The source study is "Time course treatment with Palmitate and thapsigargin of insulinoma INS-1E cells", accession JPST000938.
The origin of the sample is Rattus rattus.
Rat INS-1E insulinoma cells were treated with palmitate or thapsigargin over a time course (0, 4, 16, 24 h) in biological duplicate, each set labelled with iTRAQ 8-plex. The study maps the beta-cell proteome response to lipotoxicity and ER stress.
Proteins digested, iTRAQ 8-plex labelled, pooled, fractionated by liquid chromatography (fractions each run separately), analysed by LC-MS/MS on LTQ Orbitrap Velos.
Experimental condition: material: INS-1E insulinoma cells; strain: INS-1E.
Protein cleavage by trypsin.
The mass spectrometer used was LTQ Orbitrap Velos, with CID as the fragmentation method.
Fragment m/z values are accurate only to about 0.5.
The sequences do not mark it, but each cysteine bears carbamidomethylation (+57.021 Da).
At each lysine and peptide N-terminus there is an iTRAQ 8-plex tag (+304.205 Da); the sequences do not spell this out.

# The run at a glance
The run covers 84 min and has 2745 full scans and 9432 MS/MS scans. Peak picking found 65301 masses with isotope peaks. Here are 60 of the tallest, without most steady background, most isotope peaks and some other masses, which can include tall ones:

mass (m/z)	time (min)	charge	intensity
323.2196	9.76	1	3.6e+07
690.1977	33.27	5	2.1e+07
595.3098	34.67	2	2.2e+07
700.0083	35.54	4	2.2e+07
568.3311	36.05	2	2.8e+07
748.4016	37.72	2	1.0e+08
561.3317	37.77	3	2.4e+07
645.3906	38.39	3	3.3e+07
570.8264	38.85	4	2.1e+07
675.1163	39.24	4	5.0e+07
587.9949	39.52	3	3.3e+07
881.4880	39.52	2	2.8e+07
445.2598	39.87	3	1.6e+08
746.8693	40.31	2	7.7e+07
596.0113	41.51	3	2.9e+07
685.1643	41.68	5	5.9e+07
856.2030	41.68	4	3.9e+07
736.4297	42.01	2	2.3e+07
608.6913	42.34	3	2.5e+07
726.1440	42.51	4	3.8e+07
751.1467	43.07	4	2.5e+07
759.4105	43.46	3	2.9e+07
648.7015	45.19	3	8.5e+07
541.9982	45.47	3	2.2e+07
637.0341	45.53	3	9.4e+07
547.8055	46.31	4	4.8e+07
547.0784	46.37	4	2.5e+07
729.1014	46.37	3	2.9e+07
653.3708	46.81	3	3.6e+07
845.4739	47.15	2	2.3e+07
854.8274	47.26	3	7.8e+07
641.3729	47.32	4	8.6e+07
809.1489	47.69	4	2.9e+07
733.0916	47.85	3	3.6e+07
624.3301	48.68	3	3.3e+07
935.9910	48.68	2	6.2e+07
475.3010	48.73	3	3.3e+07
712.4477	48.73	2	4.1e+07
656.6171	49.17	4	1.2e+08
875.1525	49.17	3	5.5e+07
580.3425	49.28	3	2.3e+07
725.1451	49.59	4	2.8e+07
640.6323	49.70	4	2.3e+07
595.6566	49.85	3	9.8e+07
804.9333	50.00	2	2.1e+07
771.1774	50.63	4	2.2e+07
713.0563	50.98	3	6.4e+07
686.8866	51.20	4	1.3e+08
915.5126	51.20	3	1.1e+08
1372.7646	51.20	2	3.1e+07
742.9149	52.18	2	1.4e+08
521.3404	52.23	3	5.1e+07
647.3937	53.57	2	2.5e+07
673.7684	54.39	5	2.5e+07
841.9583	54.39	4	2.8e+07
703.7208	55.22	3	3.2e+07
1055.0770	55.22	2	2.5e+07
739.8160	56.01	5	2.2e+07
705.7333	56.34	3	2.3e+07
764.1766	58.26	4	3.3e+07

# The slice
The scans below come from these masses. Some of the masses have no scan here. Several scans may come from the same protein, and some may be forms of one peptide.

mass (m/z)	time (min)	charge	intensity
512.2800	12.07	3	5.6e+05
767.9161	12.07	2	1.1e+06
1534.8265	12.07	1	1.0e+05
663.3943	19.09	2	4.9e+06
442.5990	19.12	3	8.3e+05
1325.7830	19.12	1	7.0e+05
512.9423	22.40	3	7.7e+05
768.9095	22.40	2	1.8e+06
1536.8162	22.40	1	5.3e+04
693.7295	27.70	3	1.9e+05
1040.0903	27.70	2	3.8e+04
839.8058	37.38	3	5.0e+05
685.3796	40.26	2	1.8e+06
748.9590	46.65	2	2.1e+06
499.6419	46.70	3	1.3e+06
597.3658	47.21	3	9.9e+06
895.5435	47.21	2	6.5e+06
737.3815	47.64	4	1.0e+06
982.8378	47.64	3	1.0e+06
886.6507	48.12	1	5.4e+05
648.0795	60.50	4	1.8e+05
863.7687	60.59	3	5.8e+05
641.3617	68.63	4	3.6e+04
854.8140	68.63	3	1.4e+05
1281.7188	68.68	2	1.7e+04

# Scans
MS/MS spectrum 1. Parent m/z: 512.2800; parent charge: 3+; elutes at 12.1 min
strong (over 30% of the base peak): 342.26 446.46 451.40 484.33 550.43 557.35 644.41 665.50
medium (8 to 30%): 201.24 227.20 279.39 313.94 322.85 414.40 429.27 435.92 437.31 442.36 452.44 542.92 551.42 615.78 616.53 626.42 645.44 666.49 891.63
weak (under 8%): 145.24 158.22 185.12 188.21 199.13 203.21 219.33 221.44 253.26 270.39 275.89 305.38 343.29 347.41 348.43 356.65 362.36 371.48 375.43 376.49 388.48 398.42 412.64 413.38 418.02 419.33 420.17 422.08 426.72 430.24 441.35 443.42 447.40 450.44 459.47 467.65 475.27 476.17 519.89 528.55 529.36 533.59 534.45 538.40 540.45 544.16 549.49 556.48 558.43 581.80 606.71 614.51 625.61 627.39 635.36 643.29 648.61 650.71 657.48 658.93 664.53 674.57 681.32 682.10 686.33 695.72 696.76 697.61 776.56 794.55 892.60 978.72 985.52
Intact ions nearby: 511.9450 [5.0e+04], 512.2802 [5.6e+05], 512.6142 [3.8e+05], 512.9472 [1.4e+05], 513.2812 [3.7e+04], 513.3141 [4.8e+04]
First choice: HDSPEDVK
Match probability: 0.99
Peak assignments: 451.40 [y1 +K], 550.43 [y2 +V], 665.50 [y3 +D], 794.55 [y4 +E], 891.63 [y5 +P], 446.46 [y5²⁺], 442.36 [b1 +H], 557.35 [b2 +D], 279.39 [b2²⁺], 644.41 [b3 +S], 322.85 [b3²⁺], 435.92 [b5²⁺ +PE], 985.52 [b6 +D], 542.92 [b7²⁺ +V], 437.31 [y5-H2O²⁺], 626.42 [b3-H2O], 313.94 [b3-H2O²⁺], 484.33 [b6-H2O²⁺], 414.40 [a1], 443.42 [b1 iso1], 452.44 [y1 iso1], 551.42 [y2 iso1], 558.43 [b2 iso1], 627.39 [b3-H2O iso1], 645.44 [b3 iso1], 666.49 [y3 iso1], 892.60 [y5 iso1]

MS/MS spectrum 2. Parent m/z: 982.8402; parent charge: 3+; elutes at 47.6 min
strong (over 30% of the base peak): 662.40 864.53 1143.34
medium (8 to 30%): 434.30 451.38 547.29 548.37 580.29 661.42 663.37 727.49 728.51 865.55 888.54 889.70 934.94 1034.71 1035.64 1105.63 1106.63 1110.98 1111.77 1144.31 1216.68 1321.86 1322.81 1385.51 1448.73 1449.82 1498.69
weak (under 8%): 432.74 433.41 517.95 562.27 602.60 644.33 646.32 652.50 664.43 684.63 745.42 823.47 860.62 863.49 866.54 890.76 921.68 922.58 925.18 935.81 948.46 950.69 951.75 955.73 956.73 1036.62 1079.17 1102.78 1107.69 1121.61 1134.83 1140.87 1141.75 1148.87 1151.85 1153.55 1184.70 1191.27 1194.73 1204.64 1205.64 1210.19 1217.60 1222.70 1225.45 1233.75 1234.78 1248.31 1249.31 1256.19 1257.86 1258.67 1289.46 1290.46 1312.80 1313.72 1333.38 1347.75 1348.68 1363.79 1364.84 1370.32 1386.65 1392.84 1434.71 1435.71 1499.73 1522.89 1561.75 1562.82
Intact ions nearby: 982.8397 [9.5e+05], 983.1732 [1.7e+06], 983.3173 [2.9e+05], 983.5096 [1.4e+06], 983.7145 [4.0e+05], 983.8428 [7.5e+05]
First choice: ELDPTNM[+15.9949]TYITNQAAVHFEK
Match probability: 0.99
Peak assignments: 451.38 [y1 +K], 580.29 [y2 +E], 727.49 [y3 +F], 864.53 [y4 +H], 1034.71 [y6 +AV], 1105.63 [y7 +A], 1233.75 [y8 +Q], 1347.75 [y9 +N], 1448.73 [y10 +T], 1561.75 [y11 +I], 1143.34 [y17²⁺], 434.30 [b1 +E], 547.29 [b2 +L], 662.40 [b3 +D], 860.62 [b5 +PT], 1121.61 [b7 +NM[+15.9949]], 1222.70 [b8 +T], 1385.51 [b9 +Y], 1498.69 [b10 +I], 1110.98 [b17²⁺], 1216.68 [y8-NH3], 644.33 [b3-H2O], 1204.64 [b8-H2O], 663.37 [b3 iso1], 728.51 [y3 iso1], 865.55 [y4 iso1], 1035.64 [y6 iso1], 1106.63 [y7 iso1], 1217.60 [y8-NH3 iso1], 1234.78 [y8 iso1], 1348.68 [y9 iso1], 1386.65 [b9 iso1], 1449.82 [y10 iso1], 1499.73 [b10 iso1]

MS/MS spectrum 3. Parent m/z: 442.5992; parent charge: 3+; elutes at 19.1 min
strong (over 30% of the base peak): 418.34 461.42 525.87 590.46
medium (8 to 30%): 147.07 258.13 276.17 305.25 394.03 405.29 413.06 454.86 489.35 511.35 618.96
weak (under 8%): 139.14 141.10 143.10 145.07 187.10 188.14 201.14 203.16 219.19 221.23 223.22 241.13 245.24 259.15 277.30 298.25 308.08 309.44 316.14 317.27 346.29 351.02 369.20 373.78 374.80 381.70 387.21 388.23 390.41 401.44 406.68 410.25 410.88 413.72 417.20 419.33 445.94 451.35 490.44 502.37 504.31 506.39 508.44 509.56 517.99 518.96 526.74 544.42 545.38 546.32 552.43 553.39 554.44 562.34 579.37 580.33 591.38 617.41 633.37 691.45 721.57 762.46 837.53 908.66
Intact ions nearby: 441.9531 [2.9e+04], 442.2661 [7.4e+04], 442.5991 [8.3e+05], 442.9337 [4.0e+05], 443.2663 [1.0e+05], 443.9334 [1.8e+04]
First choice: IAKEEGA
Match probability: 0.99
Peak assignments: 147.07 [y2 +GA], 276.17 [y3 +E], 405.29 [y4 +E], 454.86 [y6²⁺ +AK], 418.34 [b1 +I], 489.35 [b2 +A], 525.87 [b4²⁺ +KE], 590.46 [b5²⁺ +E], 618.96 [b6²⁺ +G], 258.13 [y3-H2O], 387.21 [y4-H2O], 390.41 [a1], 461.42 [a2], 490.44 [b2 iso1]

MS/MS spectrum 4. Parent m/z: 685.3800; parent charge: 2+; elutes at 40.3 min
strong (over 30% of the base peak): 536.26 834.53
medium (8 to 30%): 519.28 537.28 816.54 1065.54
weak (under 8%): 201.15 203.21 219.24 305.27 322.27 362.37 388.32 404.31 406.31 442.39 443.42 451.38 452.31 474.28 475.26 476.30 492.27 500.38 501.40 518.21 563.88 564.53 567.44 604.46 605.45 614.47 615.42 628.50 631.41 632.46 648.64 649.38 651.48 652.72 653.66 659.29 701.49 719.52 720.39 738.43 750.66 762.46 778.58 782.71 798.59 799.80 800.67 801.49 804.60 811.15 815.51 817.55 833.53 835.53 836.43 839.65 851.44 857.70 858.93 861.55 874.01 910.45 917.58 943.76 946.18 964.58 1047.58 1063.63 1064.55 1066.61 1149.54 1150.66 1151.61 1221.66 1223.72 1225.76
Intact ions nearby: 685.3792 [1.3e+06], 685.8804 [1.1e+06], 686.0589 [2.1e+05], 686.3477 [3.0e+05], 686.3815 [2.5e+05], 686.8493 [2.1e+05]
First choice: TLLSDPTYR
Match probability: 0.99
Peak assignments: 536.26 [y4], 738.43 [y6 +SD], 851.44 [y7 +L], 964.58 [y8 +L], 406.31 [b1 +T], 632.46 [b3 +LL], 719.52 [b4 +S], 834.53 [b5 +D], 518.21 [y4-H2O], 833.53 [y7-H2O], 501.40 [b2-H2O], 816.54 [b5-H2O], 519.28 [y4-NH3 or b2], 537.28 [y4 iso1], 817.55 [b5-H2O iso1], 835.53 [b5 iso1]

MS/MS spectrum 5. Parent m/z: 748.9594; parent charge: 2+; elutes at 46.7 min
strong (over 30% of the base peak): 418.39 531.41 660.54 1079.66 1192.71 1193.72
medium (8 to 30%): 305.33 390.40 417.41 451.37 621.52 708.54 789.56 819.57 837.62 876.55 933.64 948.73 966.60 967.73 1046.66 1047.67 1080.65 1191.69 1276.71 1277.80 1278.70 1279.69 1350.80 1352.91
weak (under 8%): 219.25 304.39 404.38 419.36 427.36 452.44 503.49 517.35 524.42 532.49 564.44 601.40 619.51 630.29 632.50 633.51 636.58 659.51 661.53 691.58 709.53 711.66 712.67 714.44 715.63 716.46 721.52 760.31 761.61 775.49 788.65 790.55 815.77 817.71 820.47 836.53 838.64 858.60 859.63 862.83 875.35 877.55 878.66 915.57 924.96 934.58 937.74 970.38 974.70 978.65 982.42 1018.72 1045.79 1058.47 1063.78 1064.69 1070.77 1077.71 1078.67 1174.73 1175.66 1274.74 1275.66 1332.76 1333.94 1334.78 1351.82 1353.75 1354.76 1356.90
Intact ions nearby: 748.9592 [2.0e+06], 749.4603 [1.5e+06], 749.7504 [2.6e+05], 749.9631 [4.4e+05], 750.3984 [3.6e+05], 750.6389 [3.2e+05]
First choice: ILEESGLK
Match probability: 0.99
Peak assignments: 451.37 [y1 +K], 564.44 [y2 +L], 621.52 [y3 +G], 708.54 [y4 +S], 837.62 [y5 +E], 966.60 [y6 +E], 1079.66 [y7 +L], 418.39 [b1 +I], 531.41 [b2 +L], 660.54 [b3 +E], 789.56 [b4 +E], 876.55 [b5 +S], 933.64 [b6 +G], 1046.66 [b7 +L], 691.58 [y4-NH3], 819.57 [y5-H2O], 858.60 [b5-H2O], 915.57 [b6-H2O], 390.40 [a1], 503.49 [a2], 632.50 [a3], 1018.72 [a7], 452.44 [y1 iso1], 532.49 [b2 iso1], 661.53 [b3 iso1], 709.53 [y4 iso1], 790.55 [b4 iso1], 838.64 [y5 iso1], 859.63 [b5-H2O iso1], 877.55 [b5 iso1], 934.58 [b6 iso1], 967.73 [y6 iso1], 1047.67 [b7 iso1], 1080.65 [y7 iso1]

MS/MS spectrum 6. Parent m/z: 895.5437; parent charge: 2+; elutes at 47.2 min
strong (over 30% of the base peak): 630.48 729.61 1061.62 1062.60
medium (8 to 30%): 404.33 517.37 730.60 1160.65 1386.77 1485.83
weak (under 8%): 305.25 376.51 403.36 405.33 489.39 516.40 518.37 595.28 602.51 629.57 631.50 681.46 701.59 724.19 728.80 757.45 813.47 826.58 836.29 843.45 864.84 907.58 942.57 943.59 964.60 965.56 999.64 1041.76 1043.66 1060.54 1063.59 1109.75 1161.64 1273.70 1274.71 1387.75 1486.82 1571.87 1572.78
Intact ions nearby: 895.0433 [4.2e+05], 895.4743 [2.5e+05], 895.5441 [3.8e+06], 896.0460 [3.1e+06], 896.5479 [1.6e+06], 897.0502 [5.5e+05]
First choice: VLLVPGPEKET
Match probability: 0.99
Peak assignments: 681.46 [y3 +KET], 907.58 [y5 +PE], 964.60 [y6 +G], 1061.62 [y7 +P], 1160.65 [y8 +V], 1273.70 [y9 +L], 1386.77 [y10 +L], 404.33 [b1 +V], 517.37 [b2 +L], 630.48 [b3 +L], 729.61 [b4 +V], 826.58 [b5 +P], 1109.75 [b8 +GPE], 836.29 [b10²⁺ +KE], 1043.66 [y7-H2O], 489.39 [a2], 602.51 [a3], 701.59 [a4], 405.33 [b1 iso1], 518.37 [b2 iso1], 631.50 [b3 iso1], 730.60 [b4 iso1], 965.56 [y6 iso1], 1062.60 [y7 iso1], 1161.64 [y8 iso1], 1274.71 [y9 iso1], 1387.75 [y10 iso1]

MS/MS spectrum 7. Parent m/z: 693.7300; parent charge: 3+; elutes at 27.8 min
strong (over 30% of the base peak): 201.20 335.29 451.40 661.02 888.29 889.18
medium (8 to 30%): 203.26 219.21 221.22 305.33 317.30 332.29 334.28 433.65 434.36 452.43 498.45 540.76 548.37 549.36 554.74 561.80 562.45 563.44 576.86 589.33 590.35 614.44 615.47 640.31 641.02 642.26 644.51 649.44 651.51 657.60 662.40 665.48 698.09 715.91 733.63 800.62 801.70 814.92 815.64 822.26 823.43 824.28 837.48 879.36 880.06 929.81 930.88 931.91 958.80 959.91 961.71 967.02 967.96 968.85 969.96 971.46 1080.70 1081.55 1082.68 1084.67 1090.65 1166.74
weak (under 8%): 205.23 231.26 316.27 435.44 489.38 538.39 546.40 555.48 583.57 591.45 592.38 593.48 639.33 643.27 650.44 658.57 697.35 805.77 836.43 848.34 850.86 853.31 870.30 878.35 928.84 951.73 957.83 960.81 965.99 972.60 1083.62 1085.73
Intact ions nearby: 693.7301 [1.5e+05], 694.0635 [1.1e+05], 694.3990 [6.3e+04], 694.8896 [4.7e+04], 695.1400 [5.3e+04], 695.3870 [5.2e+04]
First choice: EKELGNDAYK
Match probability: 0.99
Peak assignments: 451.40 [y1 +K], 614.44 [y2 +Y], 800.62 [y4 +DA], 971.46 [y6 +GN], 1084.67 [y7 +L], 823.43 [y9²⁺ +KE], 498.45 [b3²⁺ +EKE], 583.57 [b5²⁺ +LG], 698.09 [b7²⁺ +ND], 733.63 [b8²⁺ +A], 1090.65 [b4-H2O], 452.43 [y1 iso1], 615.47 [y2 iso1], 801.70 [y4 iso1], 972.60 [y6 iso1], 1085.73 [y7 iso1]

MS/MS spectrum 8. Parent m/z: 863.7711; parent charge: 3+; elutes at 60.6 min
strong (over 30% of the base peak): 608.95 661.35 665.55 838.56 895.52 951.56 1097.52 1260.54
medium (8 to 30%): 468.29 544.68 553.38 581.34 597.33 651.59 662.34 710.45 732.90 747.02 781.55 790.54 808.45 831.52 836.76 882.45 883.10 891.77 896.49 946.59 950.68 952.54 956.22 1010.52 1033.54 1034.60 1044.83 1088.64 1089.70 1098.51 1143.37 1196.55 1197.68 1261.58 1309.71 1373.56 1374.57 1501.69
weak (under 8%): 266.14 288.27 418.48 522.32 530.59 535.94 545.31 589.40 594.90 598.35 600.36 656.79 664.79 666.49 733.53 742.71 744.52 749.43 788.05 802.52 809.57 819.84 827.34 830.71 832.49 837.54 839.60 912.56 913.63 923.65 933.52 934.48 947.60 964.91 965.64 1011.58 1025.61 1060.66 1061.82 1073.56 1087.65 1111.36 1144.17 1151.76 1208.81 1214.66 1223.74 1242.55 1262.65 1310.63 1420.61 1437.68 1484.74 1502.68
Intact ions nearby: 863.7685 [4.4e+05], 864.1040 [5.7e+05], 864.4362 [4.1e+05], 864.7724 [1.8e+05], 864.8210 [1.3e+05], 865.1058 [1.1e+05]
First choice: YLEQLHQLYSDSFPM[+15.9949]ELR
Match probability: 0.99
Peak assignments: 288.27 [y2 +LR], 661.35 [y5 +PM[+15.9949]E], 808.45 [y6 +F], 895.52 [y7 +S], 1010.52 [y8 +D], 1097.52 [y9 +S], 1260.54 [y10 +Y], 1373.56 [y11 +L], 1501.69 [y12 +Q], 819.84 [y13²⁺ +H], 468.29 [b1 +Y], 581.34 [b2 +L], 710.45 [b3 +E], 838.56 [b4 +Q], 951.56 [b5 +L], 1088.64 [b6 +H], 608.95 [b7²⁺ +Q], 665.55 [b8²⁺ +L], 747.02 [b9²⁺ +Y], 790.54 [b10²⁺ +S], 891.77 [b12²⁺ +DS], 964.91 [b13²⁺ +F], 1151.76 [b16²⁺ +PM[+15.9949]E], 1242.55 [y10-H2O], 1484.74 [y12-NH3], 933.52 [b5-H2O], 781.55 [b10-H2O²⁺], 882.45 [b12-H2O²⁺], 956.22 [b13-H2O²⁺], 553.38 [a2], 1060.66 [a6], 662.34 [y5 iso1], 809.57 [y6 iso1], 839.60 [b4 iso1], 896.49 [y7 iso1], 952.54 [b5 iso1], 1011.58 [y8 iso1], 1089.70 [b6 iso1], 1098.51 [y9 iso1], 1261.58 [y10 iso1], 1374.57 [y11 iso1], 1502.68 [y12 iso1]

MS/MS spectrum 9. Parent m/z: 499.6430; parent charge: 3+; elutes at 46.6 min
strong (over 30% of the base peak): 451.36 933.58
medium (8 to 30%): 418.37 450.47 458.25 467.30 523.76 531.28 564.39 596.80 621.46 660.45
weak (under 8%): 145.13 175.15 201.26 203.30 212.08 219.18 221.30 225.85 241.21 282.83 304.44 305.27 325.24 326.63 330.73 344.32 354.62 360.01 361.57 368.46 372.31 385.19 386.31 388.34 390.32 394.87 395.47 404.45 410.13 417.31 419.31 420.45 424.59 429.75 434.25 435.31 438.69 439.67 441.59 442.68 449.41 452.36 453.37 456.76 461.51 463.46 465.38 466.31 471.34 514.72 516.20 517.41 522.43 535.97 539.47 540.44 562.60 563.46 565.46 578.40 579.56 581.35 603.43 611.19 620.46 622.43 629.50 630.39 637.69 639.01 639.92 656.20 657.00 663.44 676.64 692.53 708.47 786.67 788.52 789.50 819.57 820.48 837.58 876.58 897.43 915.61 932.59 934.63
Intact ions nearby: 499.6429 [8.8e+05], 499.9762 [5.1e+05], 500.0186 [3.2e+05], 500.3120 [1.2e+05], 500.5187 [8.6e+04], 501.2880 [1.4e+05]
Same neutral mass as scan 5, in a different charge state and at about the same time. Recurring here: scan 5's b3, b4, b5, b6, y1, y2, y3 and y4.
First choice: ILEESGLK
Match probability: 0.99
Peak assignments: 451.36 [y1 +K], 564.39 [y2 +L], 621.46 [y3 +G], 708.47 [y4 +S], 418.37 [b1 +I], 660.45 [b3 +LE], 789.50 [b4 +E], 876.58 [b5 +S], 933.58 [b6 +G], 467.30 [b6²⁺], 523.76 [b7²⁺ +L], 603.43 [y3-H2O], 458.25 [b6-H2O²⁺], 390.32 [a1], 531.28 [b2 or y7-H2O²⁺], 452.36 [y1 iso1], 565.46 [y2 iso1], 622.43 [y3 iso1], 934.63 [b6 iso1]

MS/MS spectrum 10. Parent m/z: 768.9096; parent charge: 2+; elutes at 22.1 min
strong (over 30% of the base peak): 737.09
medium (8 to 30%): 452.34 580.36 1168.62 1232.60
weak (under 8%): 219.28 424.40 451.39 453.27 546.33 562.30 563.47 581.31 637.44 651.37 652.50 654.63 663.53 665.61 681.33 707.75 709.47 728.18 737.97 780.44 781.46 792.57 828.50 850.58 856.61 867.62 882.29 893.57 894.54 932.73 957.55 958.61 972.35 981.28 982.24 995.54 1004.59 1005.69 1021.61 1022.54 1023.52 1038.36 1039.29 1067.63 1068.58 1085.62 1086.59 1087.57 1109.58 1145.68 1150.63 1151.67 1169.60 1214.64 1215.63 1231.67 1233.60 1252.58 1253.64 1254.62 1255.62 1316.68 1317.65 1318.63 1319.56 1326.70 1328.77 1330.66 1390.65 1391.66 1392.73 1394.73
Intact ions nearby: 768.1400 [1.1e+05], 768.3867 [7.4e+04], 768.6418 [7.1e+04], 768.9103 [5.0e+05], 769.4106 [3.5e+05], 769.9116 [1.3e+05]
First choice: FQTM[+15.9949]EEK
Match probability: 0.90
Peak assignments: 451.39 [y1 +K], 709.47 [y3 +EE], 1085.62 [y6 +QTM[+15.9949]], 452.34 [b1 +F], 681.33 [b3 +QT], 1086.59 [b6 +M[+15.9949]EE], 424.40 [a1], 580.36 [b2 or y2], 453.27 [b1 iso1], 1087.57 [b6 iso1]

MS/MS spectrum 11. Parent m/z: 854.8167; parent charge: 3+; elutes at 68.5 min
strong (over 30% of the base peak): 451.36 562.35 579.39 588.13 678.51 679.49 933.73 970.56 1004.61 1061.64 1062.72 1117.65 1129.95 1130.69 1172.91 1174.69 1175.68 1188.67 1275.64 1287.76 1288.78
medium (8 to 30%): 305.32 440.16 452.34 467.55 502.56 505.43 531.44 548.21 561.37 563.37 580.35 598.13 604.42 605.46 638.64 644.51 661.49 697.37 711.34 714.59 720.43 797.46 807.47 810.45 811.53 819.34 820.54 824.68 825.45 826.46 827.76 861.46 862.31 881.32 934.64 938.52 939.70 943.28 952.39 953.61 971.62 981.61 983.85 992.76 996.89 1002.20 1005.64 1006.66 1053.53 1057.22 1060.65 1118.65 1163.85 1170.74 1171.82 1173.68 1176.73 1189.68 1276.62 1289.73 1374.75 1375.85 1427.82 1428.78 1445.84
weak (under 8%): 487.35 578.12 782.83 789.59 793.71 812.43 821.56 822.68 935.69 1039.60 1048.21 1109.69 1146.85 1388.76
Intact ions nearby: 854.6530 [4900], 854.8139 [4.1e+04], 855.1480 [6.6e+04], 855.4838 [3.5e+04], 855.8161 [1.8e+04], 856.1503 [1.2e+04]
First choice: SIVSELAGLLSAM[+15.9949]EYVQK
Match probability: 0.99
Peak assignments: 451.36 [y1 +K], 579.39 [y2 +Q], 678.51 [y3 +V], 970.56 [y5 +EY], 1117.65 [y6 +M[+15.9949]], 1188.67 [y7 +A], 1275.64 [y8 +S], 1388.76 [y9 +L], 505.43 [b2 +SI], 604.42 [b3 +V], 820.54 [b5 +SE], 1004.61 [b7 +LA], 1061.64 [b8 +G], 1174.69 [b9 +L], 588.13 [b9²⁺], 1287.76 [b10 +L], 644.51 [b10²⁺], 1374.75 [b11 +S], 1445.84 [b12 +A], 861.46 [b14²⁺ +M[+15.9949]E], 943.28 [b15²⁺ +Y], 992.76 [b16²⁺ +V], 561.37 [y2-H2O], 562.35 [y2-NH3], 661.49 [y3-NH3], 487.35 [b2-H2O], 1427.82 [b12-H2O], 714.59 [b12-H2O²⁺], 452.34 [y1 iso1], 563.37 [y2-NH3 iso1], 580.35 [y2 iso1], 605.46 [b3 iso1], 679.49 [y3 iso1], 821.56 [b5 iso1], 971.62 [y5 iso1], 1005.64 [b7 iso1], 1062.72 [b8 iso1], 1118.65 [y6 iso1], 1175.68 [b9 iso1], 1189.68 [y7 iso1], 1276.62 [y8 iso1], 1288.78 [b10 iso1], 1375.85 [b11 iso1], 1428.78 [b12-H2O iso1]

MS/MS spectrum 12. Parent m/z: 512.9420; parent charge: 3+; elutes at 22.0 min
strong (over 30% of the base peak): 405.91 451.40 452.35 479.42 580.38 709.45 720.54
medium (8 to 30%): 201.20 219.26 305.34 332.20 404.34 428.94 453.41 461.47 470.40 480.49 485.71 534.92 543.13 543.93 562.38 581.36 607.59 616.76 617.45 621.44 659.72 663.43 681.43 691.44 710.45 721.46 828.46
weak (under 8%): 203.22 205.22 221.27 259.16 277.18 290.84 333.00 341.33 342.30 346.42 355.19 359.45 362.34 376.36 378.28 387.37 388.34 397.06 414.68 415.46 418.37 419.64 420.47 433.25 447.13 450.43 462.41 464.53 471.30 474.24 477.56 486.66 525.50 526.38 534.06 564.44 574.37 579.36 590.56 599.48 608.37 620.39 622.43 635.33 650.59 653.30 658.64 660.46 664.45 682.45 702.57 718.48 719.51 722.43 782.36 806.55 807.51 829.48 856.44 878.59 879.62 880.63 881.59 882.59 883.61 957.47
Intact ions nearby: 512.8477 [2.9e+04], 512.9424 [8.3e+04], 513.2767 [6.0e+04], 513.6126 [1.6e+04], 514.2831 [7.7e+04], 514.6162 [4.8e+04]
The same neutral mass as scan 10, in a different charge state and at about the same time. Recurring here: scan 10's b3, y1 and y3.
First choice: FQTM[+15.9949]EEK
Match probability: 0.99
Peak assignments: 451.40 [y1 +K], 709.45 [y3 +EE], 856.44 [y4 +M[+15.9949]], 428.94 [y4²⁺], 681.43 [b3 +FQT], 828.46 [b4 +M[+15.9949]], 543.93 [b6²⁺ +EE], 691.44 [y3-H2O], 663.43 [b3-H2O], 405.91 [b4-H2O²⁺], 470.40 [b5-H2O²⁺ or y5-H2O²⁺], 479.42 [y5²⁺ or b5²⁺], 562.38 [b2-H2O or y2-H2O], 580.38 [y2 or b2], 682.45 [b3 iso1], 710.45 [y3 iso1], 829.48 [b4 iso1]

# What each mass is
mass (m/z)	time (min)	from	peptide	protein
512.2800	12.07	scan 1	HDSPEDVK	Stip1
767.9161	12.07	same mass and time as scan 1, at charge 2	HDSPEDVK	Stip1
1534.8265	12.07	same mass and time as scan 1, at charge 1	HDSPEDVK	Stip1
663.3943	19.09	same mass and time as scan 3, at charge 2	IAKEEGA	Rpl3
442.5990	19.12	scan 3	IAKEEGA	Rpl3
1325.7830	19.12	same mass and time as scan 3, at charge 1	IAKEEGA	Rpl3
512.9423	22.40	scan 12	FQTM[+15.9949]EEK	Rpl3
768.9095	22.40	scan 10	FQTM[+15.9949]EEK	Rpl3
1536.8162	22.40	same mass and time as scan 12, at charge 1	FQTM[+15.9949]EEK	Rpl3
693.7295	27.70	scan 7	EKELGNDAYK	Stip1
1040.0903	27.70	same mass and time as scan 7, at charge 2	EKELGNDAYK	Stip1
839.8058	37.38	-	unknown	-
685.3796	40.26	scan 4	TLLSDPTYR	Stip1
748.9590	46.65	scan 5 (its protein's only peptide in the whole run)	ILEESGLK	Blvrb (rests on one peptide)
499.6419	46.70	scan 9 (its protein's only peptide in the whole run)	ILEESGLK	Blvrb (rests on one peptide)
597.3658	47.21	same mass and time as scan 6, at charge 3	VLLVPGPEKET	Vat1
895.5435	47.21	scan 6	VLLVPGPEKET	Vat1
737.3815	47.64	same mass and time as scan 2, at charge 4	ELDPTNM[+15.9949]TYITNQAAVHFEK	Stip1
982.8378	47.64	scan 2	ELDPTNM[+15.9949]TYITNQAAVHFEK	Stip1
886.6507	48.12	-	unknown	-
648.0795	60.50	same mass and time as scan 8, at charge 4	YLEQLHQLYSDSFPM[+15.9949]ELR	Stat3
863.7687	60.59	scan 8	YLEQLHQLYSDSFPM[+15.9949]ELR	Stat3
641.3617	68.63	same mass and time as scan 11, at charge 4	SIVSELAGLLSAM[+15.9949]EYVQK	Stat3
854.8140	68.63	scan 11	SIVSELAGLLSAM[+15.9949]EYVQK	Stat3
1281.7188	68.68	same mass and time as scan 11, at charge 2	SIVSELAGLLSAM[+15.9949]EYVQK	Stat3

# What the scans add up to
- Scans 1, 2, 4 and 7: 4 peptides of Stress-induced-phosphoprotein 1 (Stip1, O35814, Rattus norvegicus). These scans cover residues 145-153, 228-237, 253-272 and 479-486 of its 543 residues.
- Scans 3, 10 and 12: 2 peptides of Large ribosomal subunit protein uL3 (Rpl3, P21531, Rattus norvegicus). These scans cover residues 379-385 and 397-403 of its 403 residues.
- Scans 8 and 11: 2 peptides of Signal transducer and activator of transcription 3 (Stat3, P52631, Rattus norvegicus). These scans cover residues 14-31 and 216-233 of its 770 residues.